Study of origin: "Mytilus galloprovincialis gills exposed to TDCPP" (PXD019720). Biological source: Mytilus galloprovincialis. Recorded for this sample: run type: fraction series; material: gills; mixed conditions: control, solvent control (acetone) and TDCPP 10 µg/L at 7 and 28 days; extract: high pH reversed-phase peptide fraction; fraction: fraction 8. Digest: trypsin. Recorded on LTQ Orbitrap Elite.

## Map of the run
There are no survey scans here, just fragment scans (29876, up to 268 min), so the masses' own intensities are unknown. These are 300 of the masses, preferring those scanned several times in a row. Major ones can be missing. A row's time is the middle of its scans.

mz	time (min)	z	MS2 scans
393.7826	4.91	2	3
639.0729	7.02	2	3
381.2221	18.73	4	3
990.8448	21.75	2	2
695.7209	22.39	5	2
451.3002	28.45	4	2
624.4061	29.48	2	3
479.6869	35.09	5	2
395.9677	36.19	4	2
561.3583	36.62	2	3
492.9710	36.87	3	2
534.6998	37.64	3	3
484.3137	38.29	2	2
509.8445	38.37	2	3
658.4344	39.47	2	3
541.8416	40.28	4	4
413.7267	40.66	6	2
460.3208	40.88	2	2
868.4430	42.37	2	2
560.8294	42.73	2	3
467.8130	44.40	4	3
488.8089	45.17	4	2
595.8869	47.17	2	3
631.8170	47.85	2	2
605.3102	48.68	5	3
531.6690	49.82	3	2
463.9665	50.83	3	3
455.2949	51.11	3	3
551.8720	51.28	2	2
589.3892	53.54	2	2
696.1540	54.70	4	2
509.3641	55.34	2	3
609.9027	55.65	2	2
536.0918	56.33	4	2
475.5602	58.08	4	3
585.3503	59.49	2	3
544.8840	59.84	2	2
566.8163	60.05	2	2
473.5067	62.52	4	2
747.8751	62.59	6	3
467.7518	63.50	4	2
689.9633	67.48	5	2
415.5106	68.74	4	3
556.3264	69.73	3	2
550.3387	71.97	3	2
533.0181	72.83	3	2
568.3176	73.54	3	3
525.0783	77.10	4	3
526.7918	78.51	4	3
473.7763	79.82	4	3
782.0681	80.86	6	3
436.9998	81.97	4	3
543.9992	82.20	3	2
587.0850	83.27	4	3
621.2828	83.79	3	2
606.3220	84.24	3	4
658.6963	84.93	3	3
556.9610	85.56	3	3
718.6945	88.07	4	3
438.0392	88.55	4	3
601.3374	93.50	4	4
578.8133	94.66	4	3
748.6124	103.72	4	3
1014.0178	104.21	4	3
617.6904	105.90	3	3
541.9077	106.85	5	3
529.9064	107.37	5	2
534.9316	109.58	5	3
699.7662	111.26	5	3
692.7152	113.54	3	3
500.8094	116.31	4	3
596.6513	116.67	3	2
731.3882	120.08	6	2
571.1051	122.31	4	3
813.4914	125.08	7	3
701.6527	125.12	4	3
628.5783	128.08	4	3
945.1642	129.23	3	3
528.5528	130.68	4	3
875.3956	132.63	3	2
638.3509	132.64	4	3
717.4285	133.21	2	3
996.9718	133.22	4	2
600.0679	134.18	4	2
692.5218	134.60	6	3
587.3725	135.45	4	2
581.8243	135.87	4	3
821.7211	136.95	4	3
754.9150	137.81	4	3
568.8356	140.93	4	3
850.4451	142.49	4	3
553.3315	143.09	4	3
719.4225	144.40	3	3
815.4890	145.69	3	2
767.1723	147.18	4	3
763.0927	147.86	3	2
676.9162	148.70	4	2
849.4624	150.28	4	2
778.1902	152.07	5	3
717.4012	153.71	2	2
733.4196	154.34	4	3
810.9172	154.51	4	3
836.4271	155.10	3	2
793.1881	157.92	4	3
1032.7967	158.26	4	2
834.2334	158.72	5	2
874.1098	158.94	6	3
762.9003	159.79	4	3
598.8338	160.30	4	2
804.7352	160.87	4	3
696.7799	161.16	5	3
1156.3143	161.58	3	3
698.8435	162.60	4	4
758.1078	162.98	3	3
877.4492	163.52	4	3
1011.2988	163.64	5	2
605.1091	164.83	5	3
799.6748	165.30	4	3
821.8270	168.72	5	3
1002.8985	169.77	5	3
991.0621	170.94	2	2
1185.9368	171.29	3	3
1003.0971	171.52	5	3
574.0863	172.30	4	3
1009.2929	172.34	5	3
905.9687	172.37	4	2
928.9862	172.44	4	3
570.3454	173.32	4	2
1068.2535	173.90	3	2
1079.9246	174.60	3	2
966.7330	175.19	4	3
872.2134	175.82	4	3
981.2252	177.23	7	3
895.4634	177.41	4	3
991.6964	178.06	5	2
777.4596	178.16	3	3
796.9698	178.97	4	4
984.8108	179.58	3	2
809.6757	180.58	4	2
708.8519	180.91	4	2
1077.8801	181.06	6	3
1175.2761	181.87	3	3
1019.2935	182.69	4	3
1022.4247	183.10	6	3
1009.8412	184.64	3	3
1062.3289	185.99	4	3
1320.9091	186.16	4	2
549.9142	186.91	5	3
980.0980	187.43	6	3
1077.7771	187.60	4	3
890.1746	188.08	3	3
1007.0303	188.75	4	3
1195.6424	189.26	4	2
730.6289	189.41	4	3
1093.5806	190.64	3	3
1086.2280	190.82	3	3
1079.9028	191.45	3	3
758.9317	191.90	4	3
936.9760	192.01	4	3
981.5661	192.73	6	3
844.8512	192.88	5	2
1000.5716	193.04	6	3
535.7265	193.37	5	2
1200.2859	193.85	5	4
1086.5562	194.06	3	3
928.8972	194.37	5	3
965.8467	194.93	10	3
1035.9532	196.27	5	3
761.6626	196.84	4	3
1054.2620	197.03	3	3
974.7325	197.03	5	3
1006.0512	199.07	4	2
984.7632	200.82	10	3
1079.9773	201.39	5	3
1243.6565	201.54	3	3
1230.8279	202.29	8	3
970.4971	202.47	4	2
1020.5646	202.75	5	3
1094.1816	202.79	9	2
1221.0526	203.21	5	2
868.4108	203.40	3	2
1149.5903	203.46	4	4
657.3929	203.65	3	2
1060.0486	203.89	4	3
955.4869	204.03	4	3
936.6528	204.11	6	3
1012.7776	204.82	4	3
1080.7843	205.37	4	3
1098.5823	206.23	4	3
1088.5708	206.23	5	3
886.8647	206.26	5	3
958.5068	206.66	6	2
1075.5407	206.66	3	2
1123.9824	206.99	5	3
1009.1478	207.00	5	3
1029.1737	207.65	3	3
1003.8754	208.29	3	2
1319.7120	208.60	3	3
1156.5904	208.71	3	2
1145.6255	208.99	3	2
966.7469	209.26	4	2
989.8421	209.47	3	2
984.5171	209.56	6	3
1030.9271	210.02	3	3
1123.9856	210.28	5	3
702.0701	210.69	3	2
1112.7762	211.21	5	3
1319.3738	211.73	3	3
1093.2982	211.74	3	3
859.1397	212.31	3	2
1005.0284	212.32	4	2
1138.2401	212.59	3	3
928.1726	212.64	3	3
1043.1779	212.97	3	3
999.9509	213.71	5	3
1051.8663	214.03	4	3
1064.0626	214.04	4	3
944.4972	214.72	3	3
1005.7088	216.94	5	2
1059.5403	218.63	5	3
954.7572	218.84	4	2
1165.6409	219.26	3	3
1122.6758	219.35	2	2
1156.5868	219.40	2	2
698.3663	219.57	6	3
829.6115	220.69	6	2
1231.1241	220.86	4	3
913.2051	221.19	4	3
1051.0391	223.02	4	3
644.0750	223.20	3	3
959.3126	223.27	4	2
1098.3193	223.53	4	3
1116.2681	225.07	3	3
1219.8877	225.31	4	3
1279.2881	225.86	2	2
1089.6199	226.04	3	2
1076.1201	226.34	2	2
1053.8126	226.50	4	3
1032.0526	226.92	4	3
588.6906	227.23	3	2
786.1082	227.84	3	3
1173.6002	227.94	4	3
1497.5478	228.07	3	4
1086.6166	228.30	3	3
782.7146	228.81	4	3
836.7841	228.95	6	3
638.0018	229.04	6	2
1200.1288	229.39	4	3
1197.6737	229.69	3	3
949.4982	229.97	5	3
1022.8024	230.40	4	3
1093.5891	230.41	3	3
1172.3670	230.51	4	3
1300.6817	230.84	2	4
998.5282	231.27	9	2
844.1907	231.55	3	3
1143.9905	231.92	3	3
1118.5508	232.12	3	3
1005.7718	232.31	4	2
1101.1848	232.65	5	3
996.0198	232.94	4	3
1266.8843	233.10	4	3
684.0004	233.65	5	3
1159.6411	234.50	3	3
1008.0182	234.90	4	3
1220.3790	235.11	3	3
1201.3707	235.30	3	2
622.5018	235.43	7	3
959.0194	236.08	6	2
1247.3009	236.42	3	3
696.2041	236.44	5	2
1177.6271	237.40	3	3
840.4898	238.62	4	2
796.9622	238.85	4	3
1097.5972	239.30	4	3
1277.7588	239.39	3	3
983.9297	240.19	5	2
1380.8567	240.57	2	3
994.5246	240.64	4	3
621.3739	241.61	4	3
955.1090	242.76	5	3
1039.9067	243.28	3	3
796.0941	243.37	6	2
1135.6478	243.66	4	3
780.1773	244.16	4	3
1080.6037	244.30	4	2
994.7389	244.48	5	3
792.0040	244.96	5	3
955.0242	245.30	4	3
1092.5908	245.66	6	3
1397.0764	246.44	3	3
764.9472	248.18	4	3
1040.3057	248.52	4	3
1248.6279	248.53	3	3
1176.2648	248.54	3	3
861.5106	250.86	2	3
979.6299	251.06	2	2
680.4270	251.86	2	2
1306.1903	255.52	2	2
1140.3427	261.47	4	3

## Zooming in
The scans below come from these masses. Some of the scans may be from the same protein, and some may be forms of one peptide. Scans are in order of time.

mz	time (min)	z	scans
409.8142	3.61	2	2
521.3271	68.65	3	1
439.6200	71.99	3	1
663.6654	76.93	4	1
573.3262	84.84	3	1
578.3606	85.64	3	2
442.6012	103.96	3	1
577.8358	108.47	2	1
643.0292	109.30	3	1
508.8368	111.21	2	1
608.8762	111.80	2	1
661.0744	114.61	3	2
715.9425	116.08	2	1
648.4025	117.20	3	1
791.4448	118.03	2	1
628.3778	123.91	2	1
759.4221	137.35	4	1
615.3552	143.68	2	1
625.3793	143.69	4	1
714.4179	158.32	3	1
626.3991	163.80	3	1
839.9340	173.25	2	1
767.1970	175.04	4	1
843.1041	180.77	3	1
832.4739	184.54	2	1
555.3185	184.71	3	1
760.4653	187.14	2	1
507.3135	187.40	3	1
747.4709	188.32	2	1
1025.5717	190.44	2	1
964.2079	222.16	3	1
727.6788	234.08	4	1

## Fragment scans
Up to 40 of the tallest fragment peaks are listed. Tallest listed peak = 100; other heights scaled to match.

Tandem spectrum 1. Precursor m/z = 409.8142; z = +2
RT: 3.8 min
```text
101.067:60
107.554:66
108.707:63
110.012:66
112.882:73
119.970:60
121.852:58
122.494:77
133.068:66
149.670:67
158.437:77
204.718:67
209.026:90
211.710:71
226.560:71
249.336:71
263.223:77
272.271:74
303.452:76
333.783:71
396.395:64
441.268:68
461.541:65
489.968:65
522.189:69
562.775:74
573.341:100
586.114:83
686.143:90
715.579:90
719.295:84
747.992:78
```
Rank 1: unassigned

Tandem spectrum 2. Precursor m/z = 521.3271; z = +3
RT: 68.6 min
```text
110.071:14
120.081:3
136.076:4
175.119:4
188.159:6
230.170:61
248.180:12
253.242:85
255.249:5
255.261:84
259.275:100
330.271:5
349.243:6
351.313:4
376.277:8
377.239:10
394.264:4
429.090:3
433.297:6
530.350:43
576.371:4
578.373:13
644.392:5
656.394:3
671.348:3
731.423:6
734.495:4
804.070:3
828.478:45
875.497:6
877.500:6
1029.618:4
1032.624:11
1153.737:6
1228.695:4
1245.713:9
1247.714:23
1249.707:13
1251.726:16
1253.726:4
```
Rank 1: [TMT6plex]-FK[TMT6plex]PSNPGK[TMT6plex]
Confidence: 99%
Close rivals: n/a
Source protein: Cilia-and flagella-associated protein 96 (MGAL_10B017616, A0A8B6EGF0)
Peak labels:
120.081,immonium F
230.170,whole tag
349.243,a1
376.277,y1
377.239,b1
433.297,y2
530.350,y3
644.392,y4
656.394,int K[TMT6plex]PSN
731.423,y5
734.495,b2
828.478,y6
1032.624,b5

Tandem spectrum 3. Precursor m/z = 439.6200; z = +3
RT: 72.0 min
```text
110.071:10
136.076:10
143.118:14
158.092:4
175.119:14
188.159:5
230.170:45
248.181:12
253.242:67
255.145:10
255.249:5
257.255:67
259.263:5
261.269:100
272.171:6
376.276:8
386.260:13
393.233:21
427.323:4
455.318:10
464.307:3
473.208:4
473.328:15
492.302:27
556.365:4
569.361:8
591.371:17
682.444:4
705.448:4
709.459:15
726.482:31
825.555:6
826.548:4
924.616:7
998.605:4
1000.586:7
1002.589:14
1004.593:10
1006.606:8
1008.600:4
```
Rank 1: [TMT6plex]-YVVPK[TMT6plex]PR
Confidence: 99%
Close rivals: n/a
Source protein: Solute carrier family 25 (Mitochondrial phosphate transporter), member 3 (MGAL_10B006256, A0A8B6FIW7)
Peak labels:
136.076,immonium Y
158.092,y1-NH3
175.119,y1
230.170,whole tag
255.145,y2-NH3
272.171,y2
393.233,b1
464.307,a2
492.302,b2
591.371,b3
709.459,y4-NH3
726.482,y4
825.555,y5
924.616,y6

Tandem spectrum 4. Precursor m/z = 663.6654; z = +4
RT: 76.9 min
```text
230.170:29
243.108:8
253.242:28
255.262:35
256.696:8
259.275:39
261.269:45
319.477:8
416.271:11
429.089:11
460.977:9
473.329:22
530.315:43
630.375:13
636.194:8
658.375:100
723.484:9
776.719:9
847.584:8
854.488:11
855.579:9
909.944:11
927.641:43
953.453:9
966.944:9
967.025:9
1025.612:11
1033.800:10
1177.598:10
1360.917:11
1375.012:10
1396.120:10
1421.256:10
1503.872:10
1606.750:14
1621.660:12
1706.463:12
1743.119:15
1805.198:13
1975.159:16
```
Rank 1: [TMT6plex]-SVNQPVQNVTAK[TMT6plex]PK[TMT6plex]PK[TMT6plex]
Confidence: 90%
Close rivals: n/a
Source protein: HECT-type E3 ubiquitin transferase (MGAL_10B066880, A0A8B6G1D3)
Peak labels:
230.170,whole tag
416.271,b2
473.329,y2
530.315,b3
630.375,a4
658.375,b4
854.488,b6
927.641,y4

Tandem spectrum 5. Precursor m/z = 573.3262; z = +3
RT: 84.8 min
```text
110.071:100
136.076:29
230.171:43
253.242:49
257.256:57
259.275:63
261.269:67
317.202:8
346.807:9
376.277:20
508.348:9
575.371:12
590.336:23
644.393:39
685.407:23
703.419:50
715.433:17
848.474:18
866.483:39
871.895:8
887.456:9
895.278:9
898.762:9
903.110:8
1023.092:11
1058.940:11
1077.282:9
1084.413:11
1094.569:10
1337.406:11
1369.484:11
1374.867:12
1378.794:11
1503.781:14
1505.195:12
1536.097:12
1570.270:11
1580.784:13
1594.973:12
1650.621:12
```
Rank 1: unidentified

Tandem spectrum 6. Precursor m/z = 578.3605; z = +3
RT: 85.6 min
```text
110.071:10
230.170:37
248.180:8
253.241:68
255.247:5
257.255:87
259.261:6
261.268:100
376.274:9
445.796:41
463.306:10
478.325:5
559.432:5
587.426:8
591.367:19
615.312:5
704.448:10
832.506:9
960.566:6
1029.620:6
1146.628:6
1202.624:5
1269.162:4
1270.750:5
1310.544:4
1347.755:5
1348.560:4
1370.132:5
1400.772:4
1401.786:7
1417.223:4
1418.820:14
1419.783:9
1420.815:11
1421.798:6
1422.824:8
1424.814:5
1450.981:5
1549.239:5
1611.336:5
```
Rank 1: [TMT6plex]-K[TMT6plex]WQQLQSK[TMT6plex]
Confidence: 99%
Close rivals: n/a
Source protein: Pre-mRNA-processing-splicing factor 8 (MGAL_10B064751, A0A8B6ECQ3)
Peak labels:
230.170,whole tag
376.274,y1
463.306,y2
559.432,a1
587.426,b1
591.367,y3
704.448,y4
832.506,y5
960.566,y6
1029.620,b4

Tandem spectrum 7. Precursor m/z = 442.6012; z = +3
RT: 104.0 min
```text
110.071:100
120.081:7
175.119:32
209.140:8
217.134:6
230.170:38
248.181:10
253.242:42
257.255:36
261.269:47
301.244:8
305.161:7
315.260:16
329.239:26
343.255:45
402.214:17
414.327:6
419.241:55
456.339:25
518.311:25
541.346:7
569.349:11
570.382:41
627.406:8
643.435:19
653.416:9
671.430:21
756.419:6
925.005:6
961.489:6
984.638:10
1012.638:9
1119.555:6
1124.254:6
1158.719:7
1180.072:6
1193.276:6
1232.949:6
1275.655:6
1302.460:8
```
Rank 1: [TMT6plex]-LLNTHVPFR
Confidence: 99%
Close rivals: n/a
Source protein: Sulfotransferase domain-containing protein (MGAL_10B087387, A0A8B6FJM3)
Peak labels:
110.071,immonium H
120.081,immonium F
175.119,y1
230.170,whole tag
305.161,y2-NH3
315.260,a1
343.255,b1
402.214,y3-NH3
419.241,y3
456.339,b2
518.311,y4
570.382,b3
643.435,a4
653.416,b4-H2O
671.430,b4
756.419,y6

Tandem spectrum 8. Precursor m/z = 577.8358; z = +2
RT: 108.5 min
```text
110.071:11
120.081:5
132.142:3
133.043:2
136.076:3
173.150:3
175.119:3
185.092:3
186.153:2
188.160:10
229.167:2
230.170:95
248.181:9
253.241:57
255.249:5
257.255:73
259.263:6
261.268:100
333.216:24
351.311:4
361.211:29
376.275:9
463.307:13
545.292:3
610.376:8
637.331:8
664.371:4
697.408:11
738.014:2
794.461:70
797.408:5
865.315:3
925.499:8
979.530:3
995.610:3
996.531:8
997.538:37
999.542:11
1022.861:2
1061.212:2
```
Rank 1: no reliable match

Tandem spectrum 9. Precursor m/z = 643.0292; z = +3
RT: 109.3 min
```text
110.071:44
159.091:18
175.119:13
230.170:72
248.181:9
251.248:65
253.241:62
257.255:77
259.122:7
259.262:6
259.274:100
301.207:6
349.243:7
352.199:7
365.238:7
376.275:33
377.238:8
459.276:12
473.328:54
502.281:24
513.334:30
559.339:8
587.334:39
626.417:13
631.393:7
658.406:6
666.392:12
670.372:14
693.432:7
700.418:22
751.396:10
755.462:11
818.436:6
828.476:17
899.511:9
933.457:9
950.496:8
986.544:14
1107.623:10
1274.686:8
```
Rank 1: [TMT6plex]-TQQLQASWELHK[TMT6plex]
Confidence: 99%
Close rivals: n/a
Source protein: Spectrin beta chain (MGAL_10B079156, A0A8B6DFL6)
Peak labels:
110.071,immonium H
159.091,immonium W
230.170,whole tag
376.275,y1
459.276,b2
513.334,y2
559.339,a3
587.334,b3
626.417,y3
700.418,b4
755.462,y4
828.476,b5
899.511,b6
986.544,b7

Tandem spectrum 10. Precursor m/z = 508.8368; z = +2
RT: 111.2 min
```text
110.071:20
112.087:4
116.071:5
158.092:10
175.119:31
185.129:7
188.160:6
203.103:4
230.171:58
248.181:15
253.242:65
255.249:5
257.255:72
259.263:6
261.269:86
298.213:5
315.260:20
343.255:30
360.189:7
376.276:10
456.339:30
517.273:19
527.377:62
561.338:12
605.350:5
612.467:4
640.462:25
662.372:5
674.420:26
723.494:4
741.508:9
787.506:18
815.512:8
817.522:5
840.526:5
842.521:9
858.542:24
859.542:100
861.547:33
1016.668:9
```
Rank 1: [TMT6plex]-LIALTTR
Confidence: 99%
Close rivals: n/a
Source protein: Spectrin beta chain (MGAL_10B079156, A0A8B6DFL6)
Peak labels:
112.087,immonium R-NH3
158.092,y1-NH3
175.119,y1
230.171,whole tag
298.213,int IAL
315.260,a1
343.255,b1
360.189,y3-NH3
456.339,b2
527.377,b3
561.338,y5
612.467,a4
640.462,b4
674.420,y6
723.494,b5-H2O
741.508,b5
1016.668,precursor

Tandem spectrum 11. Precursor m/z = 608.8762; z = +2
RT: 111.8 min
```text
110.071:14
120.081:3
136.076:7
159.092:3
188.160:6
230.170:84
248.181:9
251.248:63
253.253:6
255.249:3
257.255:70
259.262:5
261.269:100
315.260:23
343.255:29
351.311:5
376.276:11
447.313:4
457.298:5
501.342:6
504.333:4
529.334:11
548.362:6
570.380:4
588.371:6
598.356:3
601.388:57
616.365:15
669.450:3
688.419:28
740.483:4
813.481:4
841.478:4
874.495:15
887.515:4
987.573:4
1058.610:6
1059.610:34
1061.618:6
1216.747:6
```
Rank 1: [TMT6plex]-LWSPGAK[TMT6plex]
Confidence: 99%
Close rivals: n/a
Source protein: Striatin 1/3/4 (MGAL_10B040147, A0A8B6GH05)
Peak labels:
159.092,immonium W
230.170,whole tag
315.260,a1
343.255,b1
376.276,y1
447.313,y2
501.342,a2
504.333,y3
529.334,b2
588.371,a3
598.356,b3-H2O
601.388,y4
616.365,b3
688.419,y5
813.481,a6
841.478,b6
874.495,y6
1216.747,precursor

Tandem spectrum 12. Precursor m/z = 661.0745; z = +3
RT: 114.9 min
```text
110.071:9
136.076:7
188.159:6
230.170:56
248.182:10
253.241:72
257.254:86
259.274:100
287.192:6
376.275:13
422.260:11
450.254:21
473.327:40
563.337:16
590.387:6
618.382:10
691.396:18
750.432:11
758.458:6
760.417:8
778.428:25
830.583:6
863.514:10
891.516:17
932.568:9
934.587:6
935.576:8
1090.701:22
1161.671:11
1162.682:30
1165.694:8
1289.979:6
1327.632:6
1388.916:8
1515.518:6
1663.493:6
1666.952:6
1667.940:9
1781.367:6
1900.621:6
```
Rank 1: [TMT6plex]-GYIQSLPYK[TMT6plex]PK[TMT6plex]
Confidence: 99%
Close rivals: n/a
Source protein: Mitogen-activated protein kinase (MGAL_10B053474, A0A8B6BY54)
Peak labels:
136.076,immonium Y
230.170,whole tag
287.192,b1
376.275,y1
422.260,a2
450.254,b2
473.327,y2
563.337,b3
618.382,int PYK[TMT6plex]
691.396,b4
750.432,a5
760.417,b5-H2O
778.428,b5
830.583,y3
863.514,a6
891.516,b6
1090.701,y5

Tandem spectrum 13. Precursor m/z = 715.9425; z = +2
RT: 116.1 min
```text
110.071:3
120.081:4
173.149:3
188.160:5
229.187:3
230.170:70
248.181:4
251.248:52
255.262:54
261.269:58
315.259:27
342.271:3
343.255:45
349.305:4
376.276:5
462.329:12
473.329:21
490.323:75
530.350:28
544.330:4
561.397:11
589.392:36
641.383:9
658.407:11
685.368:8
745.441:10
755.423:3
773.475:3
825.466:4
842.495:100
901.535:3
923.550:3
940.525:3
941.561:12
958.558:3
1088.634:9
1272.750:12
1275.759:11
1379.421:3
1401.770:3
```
Rank 1: [TMT6plex]-IFVPSQGPK[TMT6plex]
Confidence: 99%
Close rivals: n/a
Source protein: Cilia-and flagella-associated protein 96 (MGAL_10B017616, A0A8B6EGF0)
Peak labels:
120.081,immonium F
230.170,whole tag
315.259,a1
343.255,b1
376.276,y1
462.329,a2
473.329,y2
490.323,b2
530.350,y3
561.397,a3
589.392,b3
641.383,y4-NH3
658.407,y4
745.441,y5
773.475,b5
825.466,y6-NH3
842.495,y6
901.535,b6
923.550,y7-H2O
941.561,y7
958.558,b7
1088.634,y8

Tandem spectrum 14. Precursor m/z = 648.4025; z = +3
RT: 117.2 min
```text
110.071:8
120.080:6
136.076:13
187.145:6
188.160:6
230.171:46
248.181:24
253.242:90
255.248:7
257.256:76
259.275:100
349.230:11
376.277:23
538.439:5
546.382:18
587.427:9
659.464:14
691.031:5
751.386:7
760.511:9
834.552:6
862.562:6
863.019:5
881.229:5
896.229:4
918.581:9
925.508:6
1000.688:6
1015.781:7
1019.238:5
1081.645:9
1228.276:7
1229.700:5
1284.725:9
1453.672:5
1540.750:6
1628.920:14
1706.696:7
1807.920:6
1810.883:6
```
Rank 1: [TMT6plex]-K[TMT6plex]QFYGTTLGIK[TMT6plex]
Confidence: 99%
Close rivals: n/a
Source protein: Uncharacterized protein (MGAL_10B057997, A0A8B6D3R5)
Peak labels:
120.080,immonium F
136.076,immonium Y
230.171,whole tag
376.277,y1
546.382,y3
587.427,b1
659.464,y4
760.511,y5
834.552,a3
862.562,b3
918.581,y7
1081.645,y8
1284.725,b7

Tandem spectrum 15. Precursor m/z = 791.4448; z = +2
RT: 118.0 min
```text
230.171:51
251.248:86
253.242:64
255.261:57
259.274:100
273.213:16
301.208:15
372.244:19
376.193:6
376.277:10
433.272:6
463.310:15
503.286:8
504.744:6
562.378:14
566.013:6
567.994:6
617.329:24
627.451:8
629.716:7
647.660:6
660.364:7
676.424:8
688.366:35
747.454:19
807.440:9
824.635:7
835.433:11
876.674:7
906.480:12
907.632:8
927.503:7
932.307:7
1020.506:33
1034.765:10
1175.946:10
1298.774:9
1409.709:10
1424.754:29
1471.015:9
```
Rank 1: [TMT6plex]-AAMNAFANVSK[TMT6plex]
Confidence: 99%
Close rivals: n/a
Source protein: Ubiquinol-cytochrome c reductase core subunit 2 (MGAL_10B022994, A0A8B6BL03)
Peak labels:
230.171,whole tag
273.213,a1
301.208,b1
372.244,b2
376.277,y1
463.310,y2
503.286,b3
562.378,y3
617.329,b4
676.424,y4
688.366,b5
747.454,y5
807.440,a6
835.433,b6
906.480,b7
1020.506,b8

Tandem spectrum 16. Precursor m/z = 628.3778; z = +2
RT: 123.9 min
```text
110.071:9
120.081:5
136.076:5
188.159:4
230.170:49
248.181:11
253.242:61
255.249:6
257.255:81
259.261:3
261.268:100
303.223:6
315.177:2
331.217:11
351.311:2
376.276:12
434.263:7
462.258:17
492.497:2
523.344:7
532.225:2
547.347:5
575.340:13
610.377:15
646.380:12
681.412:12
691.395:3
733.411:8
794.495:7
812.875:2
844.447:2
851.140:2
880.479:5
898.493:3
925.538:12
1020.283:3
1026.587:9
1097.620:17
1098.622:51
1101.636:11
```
Rank 1: [TMT6plex]-MTLASFK[TMT6plex]
Confidence: 65%
Close rivals: [TMT6plex]-TMLASFK[TMT6plex] - 30%
The peaks leave doubt about the order of one residue pair.
Source protein: Uncharacterized protein (MGAL_10B006101, A0A8B6CI59), if the peptide is right
Peak labels (top candidate):
120.081,immonium F
230.170,whole tag
376.276,y1
434.263,a2
462.258,b2
523.344,y2
547.347,a3
575.340,b3
610.377,y3
646.380,b4
681.412,y4
733.411,b5
794.495,y5
880.479,b6

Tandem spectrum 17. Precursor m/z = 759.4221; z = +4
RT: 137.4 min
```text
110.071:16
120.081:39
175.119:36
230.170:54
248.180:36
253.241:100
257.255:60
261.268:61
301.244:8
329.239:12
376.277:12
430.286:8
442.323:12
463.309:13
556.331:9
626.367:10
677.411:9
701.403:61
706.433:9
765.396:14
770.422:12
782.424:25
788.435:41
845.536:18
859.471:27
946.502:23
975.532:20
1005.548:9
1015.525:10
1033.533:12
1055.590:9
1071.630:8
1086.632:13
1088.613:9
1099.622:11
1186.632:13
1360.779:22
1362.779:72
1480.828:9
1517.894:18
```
Rank 1: [TMT6plex]-VLGSDSASSFSLPVVRPGAPVPEPQRR
Confidence: 90%
Close rivals: n/a
Source protein: HECT-type E3 ubiquitin transferase (MGAL_10B066880, A0A8B6G1D3)
Peak labels:
120.081,immonium F
175.119,y1
230.170,whole tag
301.244,a1
329.239,b1
442.323,b2
556.331,y4
701.403,b5
765.396,y6-NH3
770.422,b6-H2O
782.424,y6
788.435,b6
859.471,b7
946.502,b8
1005.548,a9
1015.525,b9-H2O
1033.533,b9
1186.632,y11-NH3

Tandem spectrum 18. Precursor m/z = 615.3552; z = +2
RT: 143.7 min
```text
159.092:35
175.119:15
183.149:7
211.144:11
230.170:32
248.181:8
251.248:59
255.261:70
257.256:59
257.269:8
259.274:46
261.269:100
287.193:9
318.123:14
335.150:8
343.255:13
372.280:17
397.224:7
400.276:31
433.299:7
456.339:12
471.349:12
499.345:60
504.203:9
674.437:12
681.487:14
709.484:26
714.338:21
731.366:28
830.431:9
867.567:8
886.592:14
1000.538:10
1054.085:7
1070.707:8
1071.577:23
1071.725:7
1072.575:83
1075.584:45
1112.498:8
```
Rank 1: [TMT6plex]-GLVPLWC[Carbamidomethyl]R
Confidence: 99%
Close rivals: n/a
Source protein: Solute carrier family 25 (Mitochondrial phosphate transporter), member 3 (MGAL_10B006256, A0A8B6FIW7)
Peak labels:
159.092,immonium W
175.119,y1
230.170,whole tag
287.193,b1
318.123,y2-NH3
335.150,y2
372.280,a2
397.224,int PLW
400.276,b2
471.349,a3
499.345,b3
504.203,y3-NH3
681.487,a5
709.484,b5
714.338,y5-NH3
731.366,y5
830.431,y6

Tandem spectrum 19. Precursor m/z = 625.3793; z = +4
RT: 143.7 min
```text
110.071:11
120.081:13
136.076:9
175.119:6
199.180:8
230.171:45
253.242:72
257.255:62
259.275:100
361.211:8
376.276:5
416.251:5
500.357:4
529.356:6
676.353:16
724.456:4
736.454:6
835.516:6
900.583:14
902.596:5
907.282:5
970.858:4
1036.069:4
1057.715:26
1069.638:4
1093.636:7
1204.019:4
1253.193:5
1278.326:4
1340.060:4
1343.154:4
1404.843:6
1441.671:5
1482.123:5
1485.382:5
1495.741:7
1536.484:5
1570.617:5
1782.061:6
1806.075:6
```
Rank 1: [TMT6plex]-MSLDFNK[TMT6plex]FPNIK[TMT6plex]K[TMT6plex]
Confidence: 65%
Close rivals: n/a
Source protein: Glutathione S-transferase (MGAL_10B042875, A0A8B6BF20), if the peptide is right
Peak labels:
120.081,immonium F
230.171,whole tag
361.211,b1
376.276,y1
529.356,y5++
676.353,b4
1057.715,y5
1069.638,y12++

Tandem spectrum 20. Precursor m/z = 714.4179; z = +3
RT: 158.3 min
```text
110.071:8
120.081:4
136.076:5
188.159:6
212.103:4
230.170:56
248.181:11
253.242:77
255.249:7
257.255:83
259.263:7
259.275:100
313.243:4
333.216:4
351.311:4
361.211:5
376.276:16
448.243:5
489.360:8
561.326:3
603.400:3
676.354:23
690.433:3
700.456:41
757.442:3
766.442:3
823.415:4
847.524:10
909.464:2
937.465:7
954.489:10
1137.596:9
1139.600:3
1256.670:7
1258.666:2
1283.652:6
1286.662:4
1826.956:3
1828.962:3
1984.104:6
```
Rank 1: [TMT6plex]-MSLDFNK[TMT6plex]FPNIK[TMT6plex]
Confidence: 99%
Close rivals: n/a
Source protein: Glutathione S-transferase (MGAL_10B042875, A0A8B6BF20)
Peak labels:
120.081,immonium F
230.170,whole tag
333.216,a1
361.211,b1
376.276,y1
448.243,b2
489.360,y2
561.326,b3
603.400,y3
676.354,b4
700.456,y4
766.442,int FNK[TMT6plex]F
823.415,b5
847.524,y5
937.465,b6

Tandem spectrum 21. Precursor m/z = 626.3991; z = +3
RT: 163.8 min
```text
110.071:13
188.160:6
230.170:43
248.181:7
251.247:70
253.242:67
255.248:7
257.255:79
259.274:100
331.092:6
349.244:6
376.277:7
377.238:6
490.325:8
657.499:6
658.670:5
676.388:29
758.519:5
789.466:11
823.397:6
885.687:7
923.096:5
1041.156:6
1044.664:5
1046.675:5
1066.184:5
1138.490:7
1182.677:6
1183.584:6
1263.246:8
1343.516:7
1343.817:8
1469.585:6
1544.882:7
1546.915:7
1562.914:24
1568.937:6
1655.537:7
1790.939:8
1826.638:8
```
Rank 1: [TMT6plex]-FLADLLNQK[TMT6plex]K[TMT6plex]
Confidence: 80%
Close rivals: n/a
Source protein: serine--tRNA ligase (MGAL_10B017460, A0A8B6DXE5), if the peptide is right
Peak labels:
230.170,whole tag
349.244,a1
376.277,y1
377.238,b1
490.325,b2
676.388,b4
789.466,b5

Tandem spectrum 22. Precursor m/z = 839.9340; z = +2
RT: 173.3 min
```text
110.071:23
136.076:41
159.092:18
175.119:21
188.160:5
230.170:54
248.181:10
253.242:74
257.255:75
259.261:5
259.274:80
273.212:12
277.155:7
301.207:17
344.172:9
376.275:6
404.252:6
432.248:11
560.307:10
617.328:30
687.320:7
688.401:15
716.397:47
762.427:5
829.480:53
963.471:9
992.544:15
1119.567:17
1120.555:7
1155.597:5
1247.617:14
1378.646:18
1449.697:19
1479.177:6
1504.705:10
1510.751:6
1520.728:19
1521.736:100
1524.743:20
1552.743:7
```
Rank 1: [TMT6plex]-AMQGVLYYYWR
Confidence: 99%
Close rivals: n/a
Source protein: Glutathione S-transferase (MGAL_10B042875, A0A8B6BF20)
Peak labels:
136.076,immonium Y
159.092,immonium W
175.119,y1
230.170,whole tag
273.212,a1
301.207,b1
344.172,y2-NH3
404.252,a2
432.248,b2
560.307,b3
617.328,b4
687.320,y4
688.401,a5
716.397,b5
829.480,b6
963.471,y6
992.544,b7
1119.567,y8
1155.597,b8
1247.617,y9

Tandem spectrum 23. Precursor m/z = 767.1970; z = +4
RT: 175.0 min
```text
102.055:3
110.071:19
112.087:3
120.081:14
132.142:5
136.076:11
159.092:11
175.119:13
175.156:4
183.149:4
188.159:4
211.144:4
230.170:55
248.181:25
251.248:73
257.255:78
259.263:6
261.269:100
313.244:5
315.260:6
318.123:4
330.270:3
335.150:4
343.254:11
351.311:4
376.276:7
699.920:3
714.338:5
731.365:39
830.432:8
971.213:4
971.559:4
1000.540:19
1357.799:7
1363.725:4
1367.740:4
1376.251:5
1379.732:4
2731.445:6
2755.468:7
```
Relative to scan 18, the neutral mass is about 1836.06 Da heavier. The peaks in common include scan 18's y1, y2, y5 and y6.
Rank 1: [TMT6plex]-ILK[TMT6plex]EEGVNGFYK[TMT6plex]GLVPLWC[Carbamidomethyl]R
Confidence: 90%
Close rivals: n/a
Source protein: Solute carrier family 25 (Mitochondrial phosphate transporter), member 3 (MGAL_10B006256, A0A8B6FIW7)
Peak labels:
102.055,immonium E
112.087,immonium R-NH3
120.081,immonium F
136.076,immonium Y
159.092,immonium W
175.119,y1
230.170,whole tag
315.260,a1
318.123,y2-NH3
335.150,y2
343.254,b1
699.920,b9++
714.338,y5-NH3
731.365,y5
830.432,y6
1000.540,y8
1357.799,y9

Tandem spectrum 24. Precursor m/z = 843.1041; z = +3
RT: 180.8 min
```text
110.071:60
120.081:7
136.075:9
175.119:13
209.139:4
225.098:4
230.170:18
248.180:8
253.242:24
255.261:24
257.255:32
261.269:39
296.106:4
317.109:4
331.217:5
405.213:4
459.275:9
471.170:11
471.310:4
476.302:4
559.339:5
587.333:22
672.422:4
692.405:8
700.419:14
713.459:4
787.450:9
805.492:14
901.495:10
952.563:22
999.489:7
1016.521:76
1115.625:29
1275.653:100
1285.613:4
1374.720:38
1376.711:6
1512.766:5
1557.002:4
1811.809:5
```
Rank 1: [TMT6plex]-TQQLSNDHVC[Carbamidomethyl]YFLYQILR
Confidence: 99%
Close rivals: n/a
Source protein: Mitogen-activated protein kinase (MGAL_10B053474, A0A8B6BY54)
Peak labels:
110.071,immonium H
120.081,immonium F
136.075,immonium Y
175.119,y1
230.170,whole tag
317.109,int SND
331.217,b1
405.213,int LYQ
459.275,b2
471.170,int C[Carbamidomethyl]YF
559.339,a3
587.333,b3
672.422,a4
692.405,y5
700.419,b4
787.450,b5
805.492,y6
901.495,b6
952.563,y7
999.489,b7-NH3
1016.521,b7
1115.625,y8
1275.653,y9
1374.720,y10

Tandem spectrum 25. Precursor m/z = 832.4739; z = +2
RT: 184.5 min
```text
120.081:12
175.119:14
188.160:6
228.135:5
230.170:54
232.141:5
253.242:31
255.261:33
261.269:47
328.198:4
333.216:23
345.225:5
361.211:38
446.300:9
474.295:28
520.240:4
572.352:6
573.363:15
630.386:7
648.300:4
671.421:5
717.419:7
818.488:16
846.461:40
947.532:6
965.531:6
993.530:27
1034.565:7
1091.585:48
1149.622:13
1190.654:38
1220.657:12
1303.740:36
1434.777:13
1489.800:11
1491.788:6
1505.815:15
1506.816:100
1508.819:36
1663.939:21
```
Rank 1: [TMT6plex]-MLVGSEFVGAVIGR
Confidence: 99%
Close rivals: n/a
Source protein: Insulin-like growth factor 2 mRNA-binding protein 1 (MGAL_10B074132, A0A8B6DGX5)
Peak labels:
120.081,immonium F
175.119,y1
228.135,int VGA
230.170,whole tag
232.141,y2
328.198,y3-NH3
333.216,a1
345.225,y3
361.211,b1
446.300,a2
474.295,b2
572.352,y6
573.363,b3
630.386,b4
671.421,y7
717.419,b5
818.488,y8
846.461,b6
947.532,y9
965.531,a7
993.530,b7
1034.565,y10
1091.585,y11
1149.622,b9
1190.654,y12
1220.657,b10
1303.740,y13
1663.939,precursor

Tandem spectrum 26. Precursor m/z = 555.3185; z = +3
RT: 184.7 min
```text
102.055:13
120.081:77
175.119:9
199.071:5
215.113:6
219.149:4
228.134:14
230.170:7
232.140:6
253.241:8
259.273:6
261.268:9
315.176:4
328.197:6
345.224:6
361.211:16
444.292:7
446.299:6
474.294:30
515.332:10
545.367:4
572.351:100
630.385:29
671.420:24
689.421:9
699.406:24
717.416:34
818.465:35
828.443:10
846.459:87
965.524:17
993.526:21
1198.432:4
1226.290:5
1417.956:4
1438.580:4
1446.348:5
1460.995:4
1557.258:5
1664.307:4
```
Same neutral mass as scan 25, in a different charge state and at about the same time. Shared peaks include that scan's b5, b6, b7, y1, y2, y3, y6 and y7.
Rank 1: [TMT6plex]-MLVGSEFVGAVIGR
Confidence: 99%
Close rivals: n/a
Source protein: Insulin-like growth factor 2 mRNA-binding protein 1 (MGAL_10B074132, A0A8B6DGX5)
Peak labels:
102.055,immonium E
120.081,immonium F
175.119,y1
215.113,y2-NH3
228.134,int VGA
230.170,whole tag
232.140,y2
328.197,y3-NH3
345.224,y3
361.211,b1
444.292,y4
446.299,a2
474.294,b2
515.332,y5
545.367,a3
572.351,y6
630.385,b4
671.420,y7
689.421,a5
699.406,b5-H2O
717.416,b5
818.465,a6
828.443,b6-H2O
846.459,b6
993.526,b7

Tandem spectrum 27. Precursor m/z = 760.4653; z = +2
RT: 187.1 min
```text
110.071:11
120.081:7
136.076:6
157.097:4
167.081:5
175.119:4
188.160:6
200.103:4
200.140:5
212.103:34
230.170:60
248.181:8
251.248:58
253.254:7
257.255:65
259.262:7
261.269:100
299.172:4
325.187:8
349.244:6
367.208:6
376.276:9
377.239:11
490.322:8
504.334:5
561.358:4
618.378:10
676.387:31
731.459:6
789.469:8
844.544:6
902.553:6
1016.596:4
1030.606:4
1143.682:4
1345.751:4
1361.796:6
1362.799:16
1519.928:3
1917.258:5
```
Rank 1: [TMT6plex]-FLADLLNQK[TMT6plex]
Confidence: 99%
Close rivals: n/a
Source protein: serine--tRNA ligase (MGAL_10B017460, A0A8B6DXE5)
Peak labels:
120.081,immonium F
230.170,whole tag
349.244,a1
376.276,y1
377.239,b1
490.322,b2
504.334,y2
561.358,b3
618.378,y3
676.387,b4
731.459,y4
789.469,b5
844.544,y5
902.553,b6
1016.596,b7
1030.606,y7
1143.682,y8
1519.928,precursor

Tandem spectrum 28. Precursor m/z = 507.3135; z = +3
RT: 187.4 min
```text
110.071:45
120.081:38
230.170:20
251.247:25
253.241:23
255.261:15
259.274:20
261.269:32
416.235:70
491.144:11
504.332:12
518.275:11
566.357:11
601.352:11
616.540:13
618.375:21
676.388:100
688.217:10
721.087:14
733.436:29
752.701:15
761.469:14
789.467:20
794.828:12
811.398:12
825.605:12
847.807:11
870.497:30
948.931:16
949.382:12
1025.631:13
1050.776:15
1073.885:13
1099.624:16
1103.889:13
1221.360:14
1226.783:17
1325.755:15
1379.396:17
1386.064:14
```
Same neutral mass as scan 27, in a different charge state and at about the same time. Shared peaks include that scan's b4, b5, y2 and y3.
Rank 1: [TMT6plex]-FLADLLNQK[TMT6plex]
Confidence: 95%
Close rivals: n/a
Source protein: serine--tRNA ligase (MGAL_10B017460, A0A8B6DXE5)
Peak labels:
120.081,immonium F
230.170,whole tag
504.332,y2
601.352,y3-NH3
618.375,y3
676.388,b4
789.467,b5

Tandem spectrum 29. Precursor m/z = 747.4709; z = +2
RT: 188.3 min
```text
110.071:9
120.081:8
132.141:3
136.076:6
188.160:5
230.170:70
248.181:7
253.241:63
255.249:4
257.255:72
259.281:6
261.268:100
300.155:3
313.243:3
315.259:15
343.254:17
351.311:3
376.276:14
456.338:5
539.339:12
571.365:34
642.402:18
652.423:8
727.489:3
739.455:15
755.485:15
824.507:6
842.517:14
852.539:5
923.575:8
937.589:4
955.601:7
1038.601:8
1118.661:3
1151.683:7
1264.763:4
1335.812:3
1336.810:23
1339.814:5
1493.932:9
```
Rank 1: [TMT6plex]-LLDALSLYK[TMT6plex]
Confidence: 99%
Close rivals: n/a
Source protein: Spectrin beta chain (MGAL_10B079156, A0A8B6DFL6)
Peak labels:
136.076,immonium Y
230.170,whole tag
300.155,int LDA
315.259,a1
343.254,b1
376.276,y1
456.338,b2
539.339,y2
571.365,b3
642.402,b4
652.423,y3
727.489,a5
739.455,y4
755.485,b5
824.507,b6-H2O
842.517,b6
852.539,y5
923.575,y6
937.589,b7-H2O
955.601,b7
1038.601,y7
1118.661,b8
1151.683,y8
1493.932,precursor

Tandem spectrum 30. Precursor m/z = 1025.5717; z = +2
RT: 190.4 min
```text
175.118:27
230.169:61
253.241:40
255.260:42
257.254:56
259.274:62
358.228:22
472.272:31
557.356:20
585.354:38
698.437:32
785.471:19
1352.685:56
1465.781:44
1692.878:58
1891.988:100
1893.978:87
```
Rank 1: [TMT6plex]-QNLLSQSLNLQMYLR
Confidence: 90%
Close rivals: n/a
Source protein: Spectrin beta chain (MGAL_10B079156, A0A8B6DFL6)
Peak labels:
175.118,y1
230.169,whole tag
358.228,b1
472.272,b2
557.356,a3
585.354,b3
698.437,b4
785.471,b5
1352.685,y11
1465.781,y12

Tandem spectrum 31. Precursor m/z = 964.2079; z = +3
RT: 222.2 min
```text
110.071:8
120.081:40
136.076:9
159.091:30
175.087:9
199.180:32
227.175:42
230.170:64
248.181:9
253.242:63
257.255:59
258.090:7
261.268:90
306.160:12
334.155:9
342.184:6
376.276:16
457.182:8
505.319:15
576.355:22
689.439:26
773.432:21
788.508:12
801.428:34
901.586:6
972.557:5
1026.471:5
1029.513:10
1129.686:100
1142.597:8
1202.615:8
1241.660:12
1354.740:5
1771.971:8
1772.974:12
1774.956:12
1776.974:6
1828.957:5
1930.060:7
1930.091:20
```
Rank 1: LLFWGSGSIPC[Carbamidomethyl]WK[TMT6plex]PMLVLAEK[TMT6plex]
Confidence: 90%
Close rivals: n/a
Source protein: Glutathione S-transferase (MGAL_10B042875, A0A8B6BF20)
Peak labels:
120.081,immonium F
159.091,immonium W
199.180,a2
227.175,b2
230.170,whole tag
258.090,int PC[Carbamidomethyl]
306.160,int FW-CO
334.155,int FW
342.184,int PML
376.276,y1
505.319,y2
576.355,y3
689.439,y4
788.508,y5
801.428,int PC[Carbamidomethyl]WK[TMT6plex]
901.586,y6
1129.686,y8
1930.091,y12

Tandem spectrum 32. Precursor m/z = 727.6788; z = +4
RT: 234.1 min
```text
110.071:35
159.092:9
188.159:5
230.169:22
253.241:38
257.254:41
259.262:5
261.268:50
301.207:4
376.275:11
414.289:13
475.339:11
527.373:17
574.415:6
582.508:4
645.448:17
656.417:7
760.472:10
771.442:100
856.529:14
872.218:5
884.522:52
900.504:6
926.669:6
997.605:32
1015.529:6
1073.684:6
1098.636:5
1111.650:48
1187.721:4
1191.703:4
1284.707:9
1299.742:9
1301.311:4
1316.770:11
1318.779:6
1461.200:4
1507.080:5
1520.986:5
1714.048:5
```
Rank 1: [TMT6plex]-ALIEDLLNHWQDLK[TMT6plex]DAVVK[TMT6plex]
Confidence: 99%
Close rivals: n/a
Source protein: Spectrin beta chain (MGAL_10B079156, A0A8B6DFL6)
Peak labels:
110.071,immonium H
159.092,immonium W
230.169,whole tag
301.207,b1
376.275,y1
414.289,b2
475.339,y2
527.373,b3
574.415,y3
645.448,y4
656.417,b4
760.472,y5
771.442,b5
856.529,a6
884.522,b6
997.605,b7
1111.650,b8

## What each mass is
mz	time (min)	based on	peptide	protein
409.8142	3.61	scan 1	not assigned	-
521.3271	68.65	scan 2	[TMT6plex]-FK[TMT6plex]PSNPGK[TMT6plex]	Cilia-and flagella-associated protein 96 (A0A8B6EGF0)
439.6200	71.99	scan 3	[TMT6plex]-YVVPK[TMT6plex]PR	Solute carrier family 25 (Mitochondrial phosphate transporter), member 3 (A0A8B6FIW7)
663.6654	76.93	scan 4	[TMT6plex]-SVNQPVQNVTAK[TMT6plex]PK[TMT6plex]PK[TMT6plex]	HECT-type E3 ubiquitin transferase (A0A8B6G1D3)
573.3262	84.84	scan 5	not assigned	-
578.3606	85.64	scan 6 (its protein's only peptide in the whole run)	[TMT6plex]-K[TMT6plex]WQQLQSK[TMT6plex]	Pre-mRNA-processing-splicing factor 8 (A0A8B6ECQ3) (rests on one peptide)
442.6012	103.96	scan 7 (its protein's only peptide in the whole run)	[TMT6plex]-LLNTHVPFR	Sulfotransferase domain-containing protein (A0A8B6FJM3) (rests on one peptide)
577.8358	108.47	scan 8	not assigned	-
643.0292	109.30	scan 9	[TMT6plex]-TQQLQASWELHK[TMT6plex]	Spectrin beta chain (A0A8B6DFL6)
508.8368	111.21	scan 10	[TMT6plex]-LIALTTR	Spectrin beta chain (A0A8B6DFL6)
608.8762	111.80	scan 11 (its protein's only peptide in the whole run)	[TMT6plex]-LWSPGAK[TMT6plex]	Striatin 1/3/4 (A0A8B6GH05) (rests on one peptide)
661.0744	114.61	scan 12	[TMT6plex]-GYIQSLPYK[TMT6plex]PK[TMT6plex]	Mitogen-activated protein kinase (A0A8B6BY54)
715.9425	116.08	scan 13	[TMT6plex]-IFVPSQGPK[TMT6plex]	Cilia-and flagella-associated protein 96 (A0A8B6EGF0)
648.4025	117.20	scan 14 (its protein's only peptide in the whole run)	[TMT6plex]-K[TMT6plex]QFYGTTLGIK[TMT6plex]	Uncharacterized protein (A0A8B6D3R5) (rests on one peptide)
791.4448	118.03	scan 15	[TMT6plex]-AAMNAFANVSK[TMT6plex]	Ubiquinol-cytochrome c reductase core subunit 2 (A0A8B6BL03)
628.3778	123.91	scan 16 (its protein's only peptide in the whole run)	[TMT6plex]-MTLASFK[TMT6plex] (uncertain)	Uncharacterized protein (A0A8B6CI59), if the peptide is right (rests on one peptide)
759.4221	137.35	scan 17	[TMT6plex]-VLGSDSASSFSLPVVRPGAPVPEPQRR	HECT-type E3 ubiquitin transferase (A0A8B6G1D3)
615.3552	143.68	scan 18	[TMT6plex]-GLVPLWC[Carbamidomethyl]R	Solute carrier family 25 (Mitochondrial phosphate transporter), member 3 (A0A8B6FIW7)
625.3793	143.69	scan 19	[TMT6plex]-MSLDFNK[TMT6plex]FPNIK[TMT6plex]K[TMT6plex] (uncertain)	Glutathione S-transferase (A0A8B6BF20), if the peptide is right
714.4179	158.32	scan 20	[TMT6plex]-MSLDFNK[TMT6plex]FPNIK[TMT6plex]	Glutathione S-transferase (A0A8B6BF20)
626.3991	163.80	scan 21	[TMT6plex]-FLADLLNQK[TMT6plex]K[TMT6plex] (uncertain)	serine--tRNA ligase (A0A8B6DXE5), if the peptide is right
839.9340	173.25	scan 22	[TMT6plex]-AMQGVLYYYWR	Glutathione S-transferase (A0A8B6BF20)
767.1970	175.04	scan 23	[TMT6plex]-ILK[TMT6plex]EEGVNGFYK[TMT6plex]GLVPLWC[Carbamidomethyl]R	Solute carrier family 25 (Mitochondrial phosphate transporter), member 3 (A0A8B6FIW7)
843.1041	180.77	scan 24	[TMT6plex]-TQQLSNDHVC[Carbamidomethyl]YFLYQILR	Mitogen-activated protein kinase (A0A8B6BY54)
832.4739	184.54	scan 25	[TMT6plex]-MLVGSEFVGAVIGR	Insulin-like growth factor 2 mRNA-binding protein 1 (A0A8B6DGX5)
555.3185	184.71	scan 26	[TMT6plex]-MLVGSEFVGAVIGR	Insulin-like growth factor 2 mRNA-binding protein 1 (A0A8B6DGX5)
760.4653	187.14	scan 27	[TMT6plex]-FLADLLNQK[TMT6plex]	serine--tRNA ligase (A0A8B6DXE5)
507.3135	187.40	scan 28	[TMT6plex]-FLADLLNQK[TMT6plex]	serine--tRNA ligase (A0A8B6DXE5)
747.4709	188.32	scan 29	[TMT6plex]-LLDALSLYK[TMT6plex]	Spectrin beta chain (A0A8B6DFL6)
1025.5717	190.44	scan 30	[TMT6plex]-QNLLSQSLNLQMYLR	Spectrin beta chain (A0A8B6DFL6)
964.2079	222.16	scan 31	LLFWGSGSIPC[Carbamidomethyl]WK[TMT6plex]PMLVLAEK[TMT6plex]	Glutathione S-transferase (A0A8B6BF20)
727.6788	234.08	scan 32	[TMT6plex]-ALIEDLLNHWQDLK[TMT6plex]DAVVK[TMT6plex]	Spectrin beta chain (A0A8B6DFL6)

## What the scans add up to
- Scans 2 and 13: 2 peptides of Cilia-and flagella-associated protein 96 (MGAL_10B017616, A0A8B6EGF0). These scans cover residues 230-237 and 275-283 of its 311 residues.
- Scans 3, 18 and 23: 3 peptides of Solute carrier family 25 (Mitochondrial phosphate transporter), member 3 (MGAL_10B006256, A0A8B6FIW7). These scans cover residues 233-252 and 274-280 of its 386 residues.
- Scans 4 and 17: 2 peptides of HECT-type E3 ubiquitin transferase (MGAL_10B066880, A0A8B6G1D3). These scans cover residues 491-506 and 1088-1114 of its 2629 residues.
- Scans 9, 10, 29, 30 and 32: 5 peptides of Spectrin beta chain (MGAL_10B079156, A0A8B6DFL6). These scans cover residues 844-852, 1161-1175, 1572-1590, 1805-1816 and 1999-2005 of its 2427 residues.
- Scans 12 and 24: 2 peptides of Mitogen-activated protein kinase (MGAL_10B053474, A0A8B6BY54). These scans cover residues 278-295 and 422-432 of its 522 residues.
- Scans 20, 22 and 31: 3 peptides of Glutathione S-transferase (MGAL_10B042875, A0A8B6BF20). These scans cover residues 5-25, 112-122 and 181-192 of its 228 residues. Scan 19 may belong here too.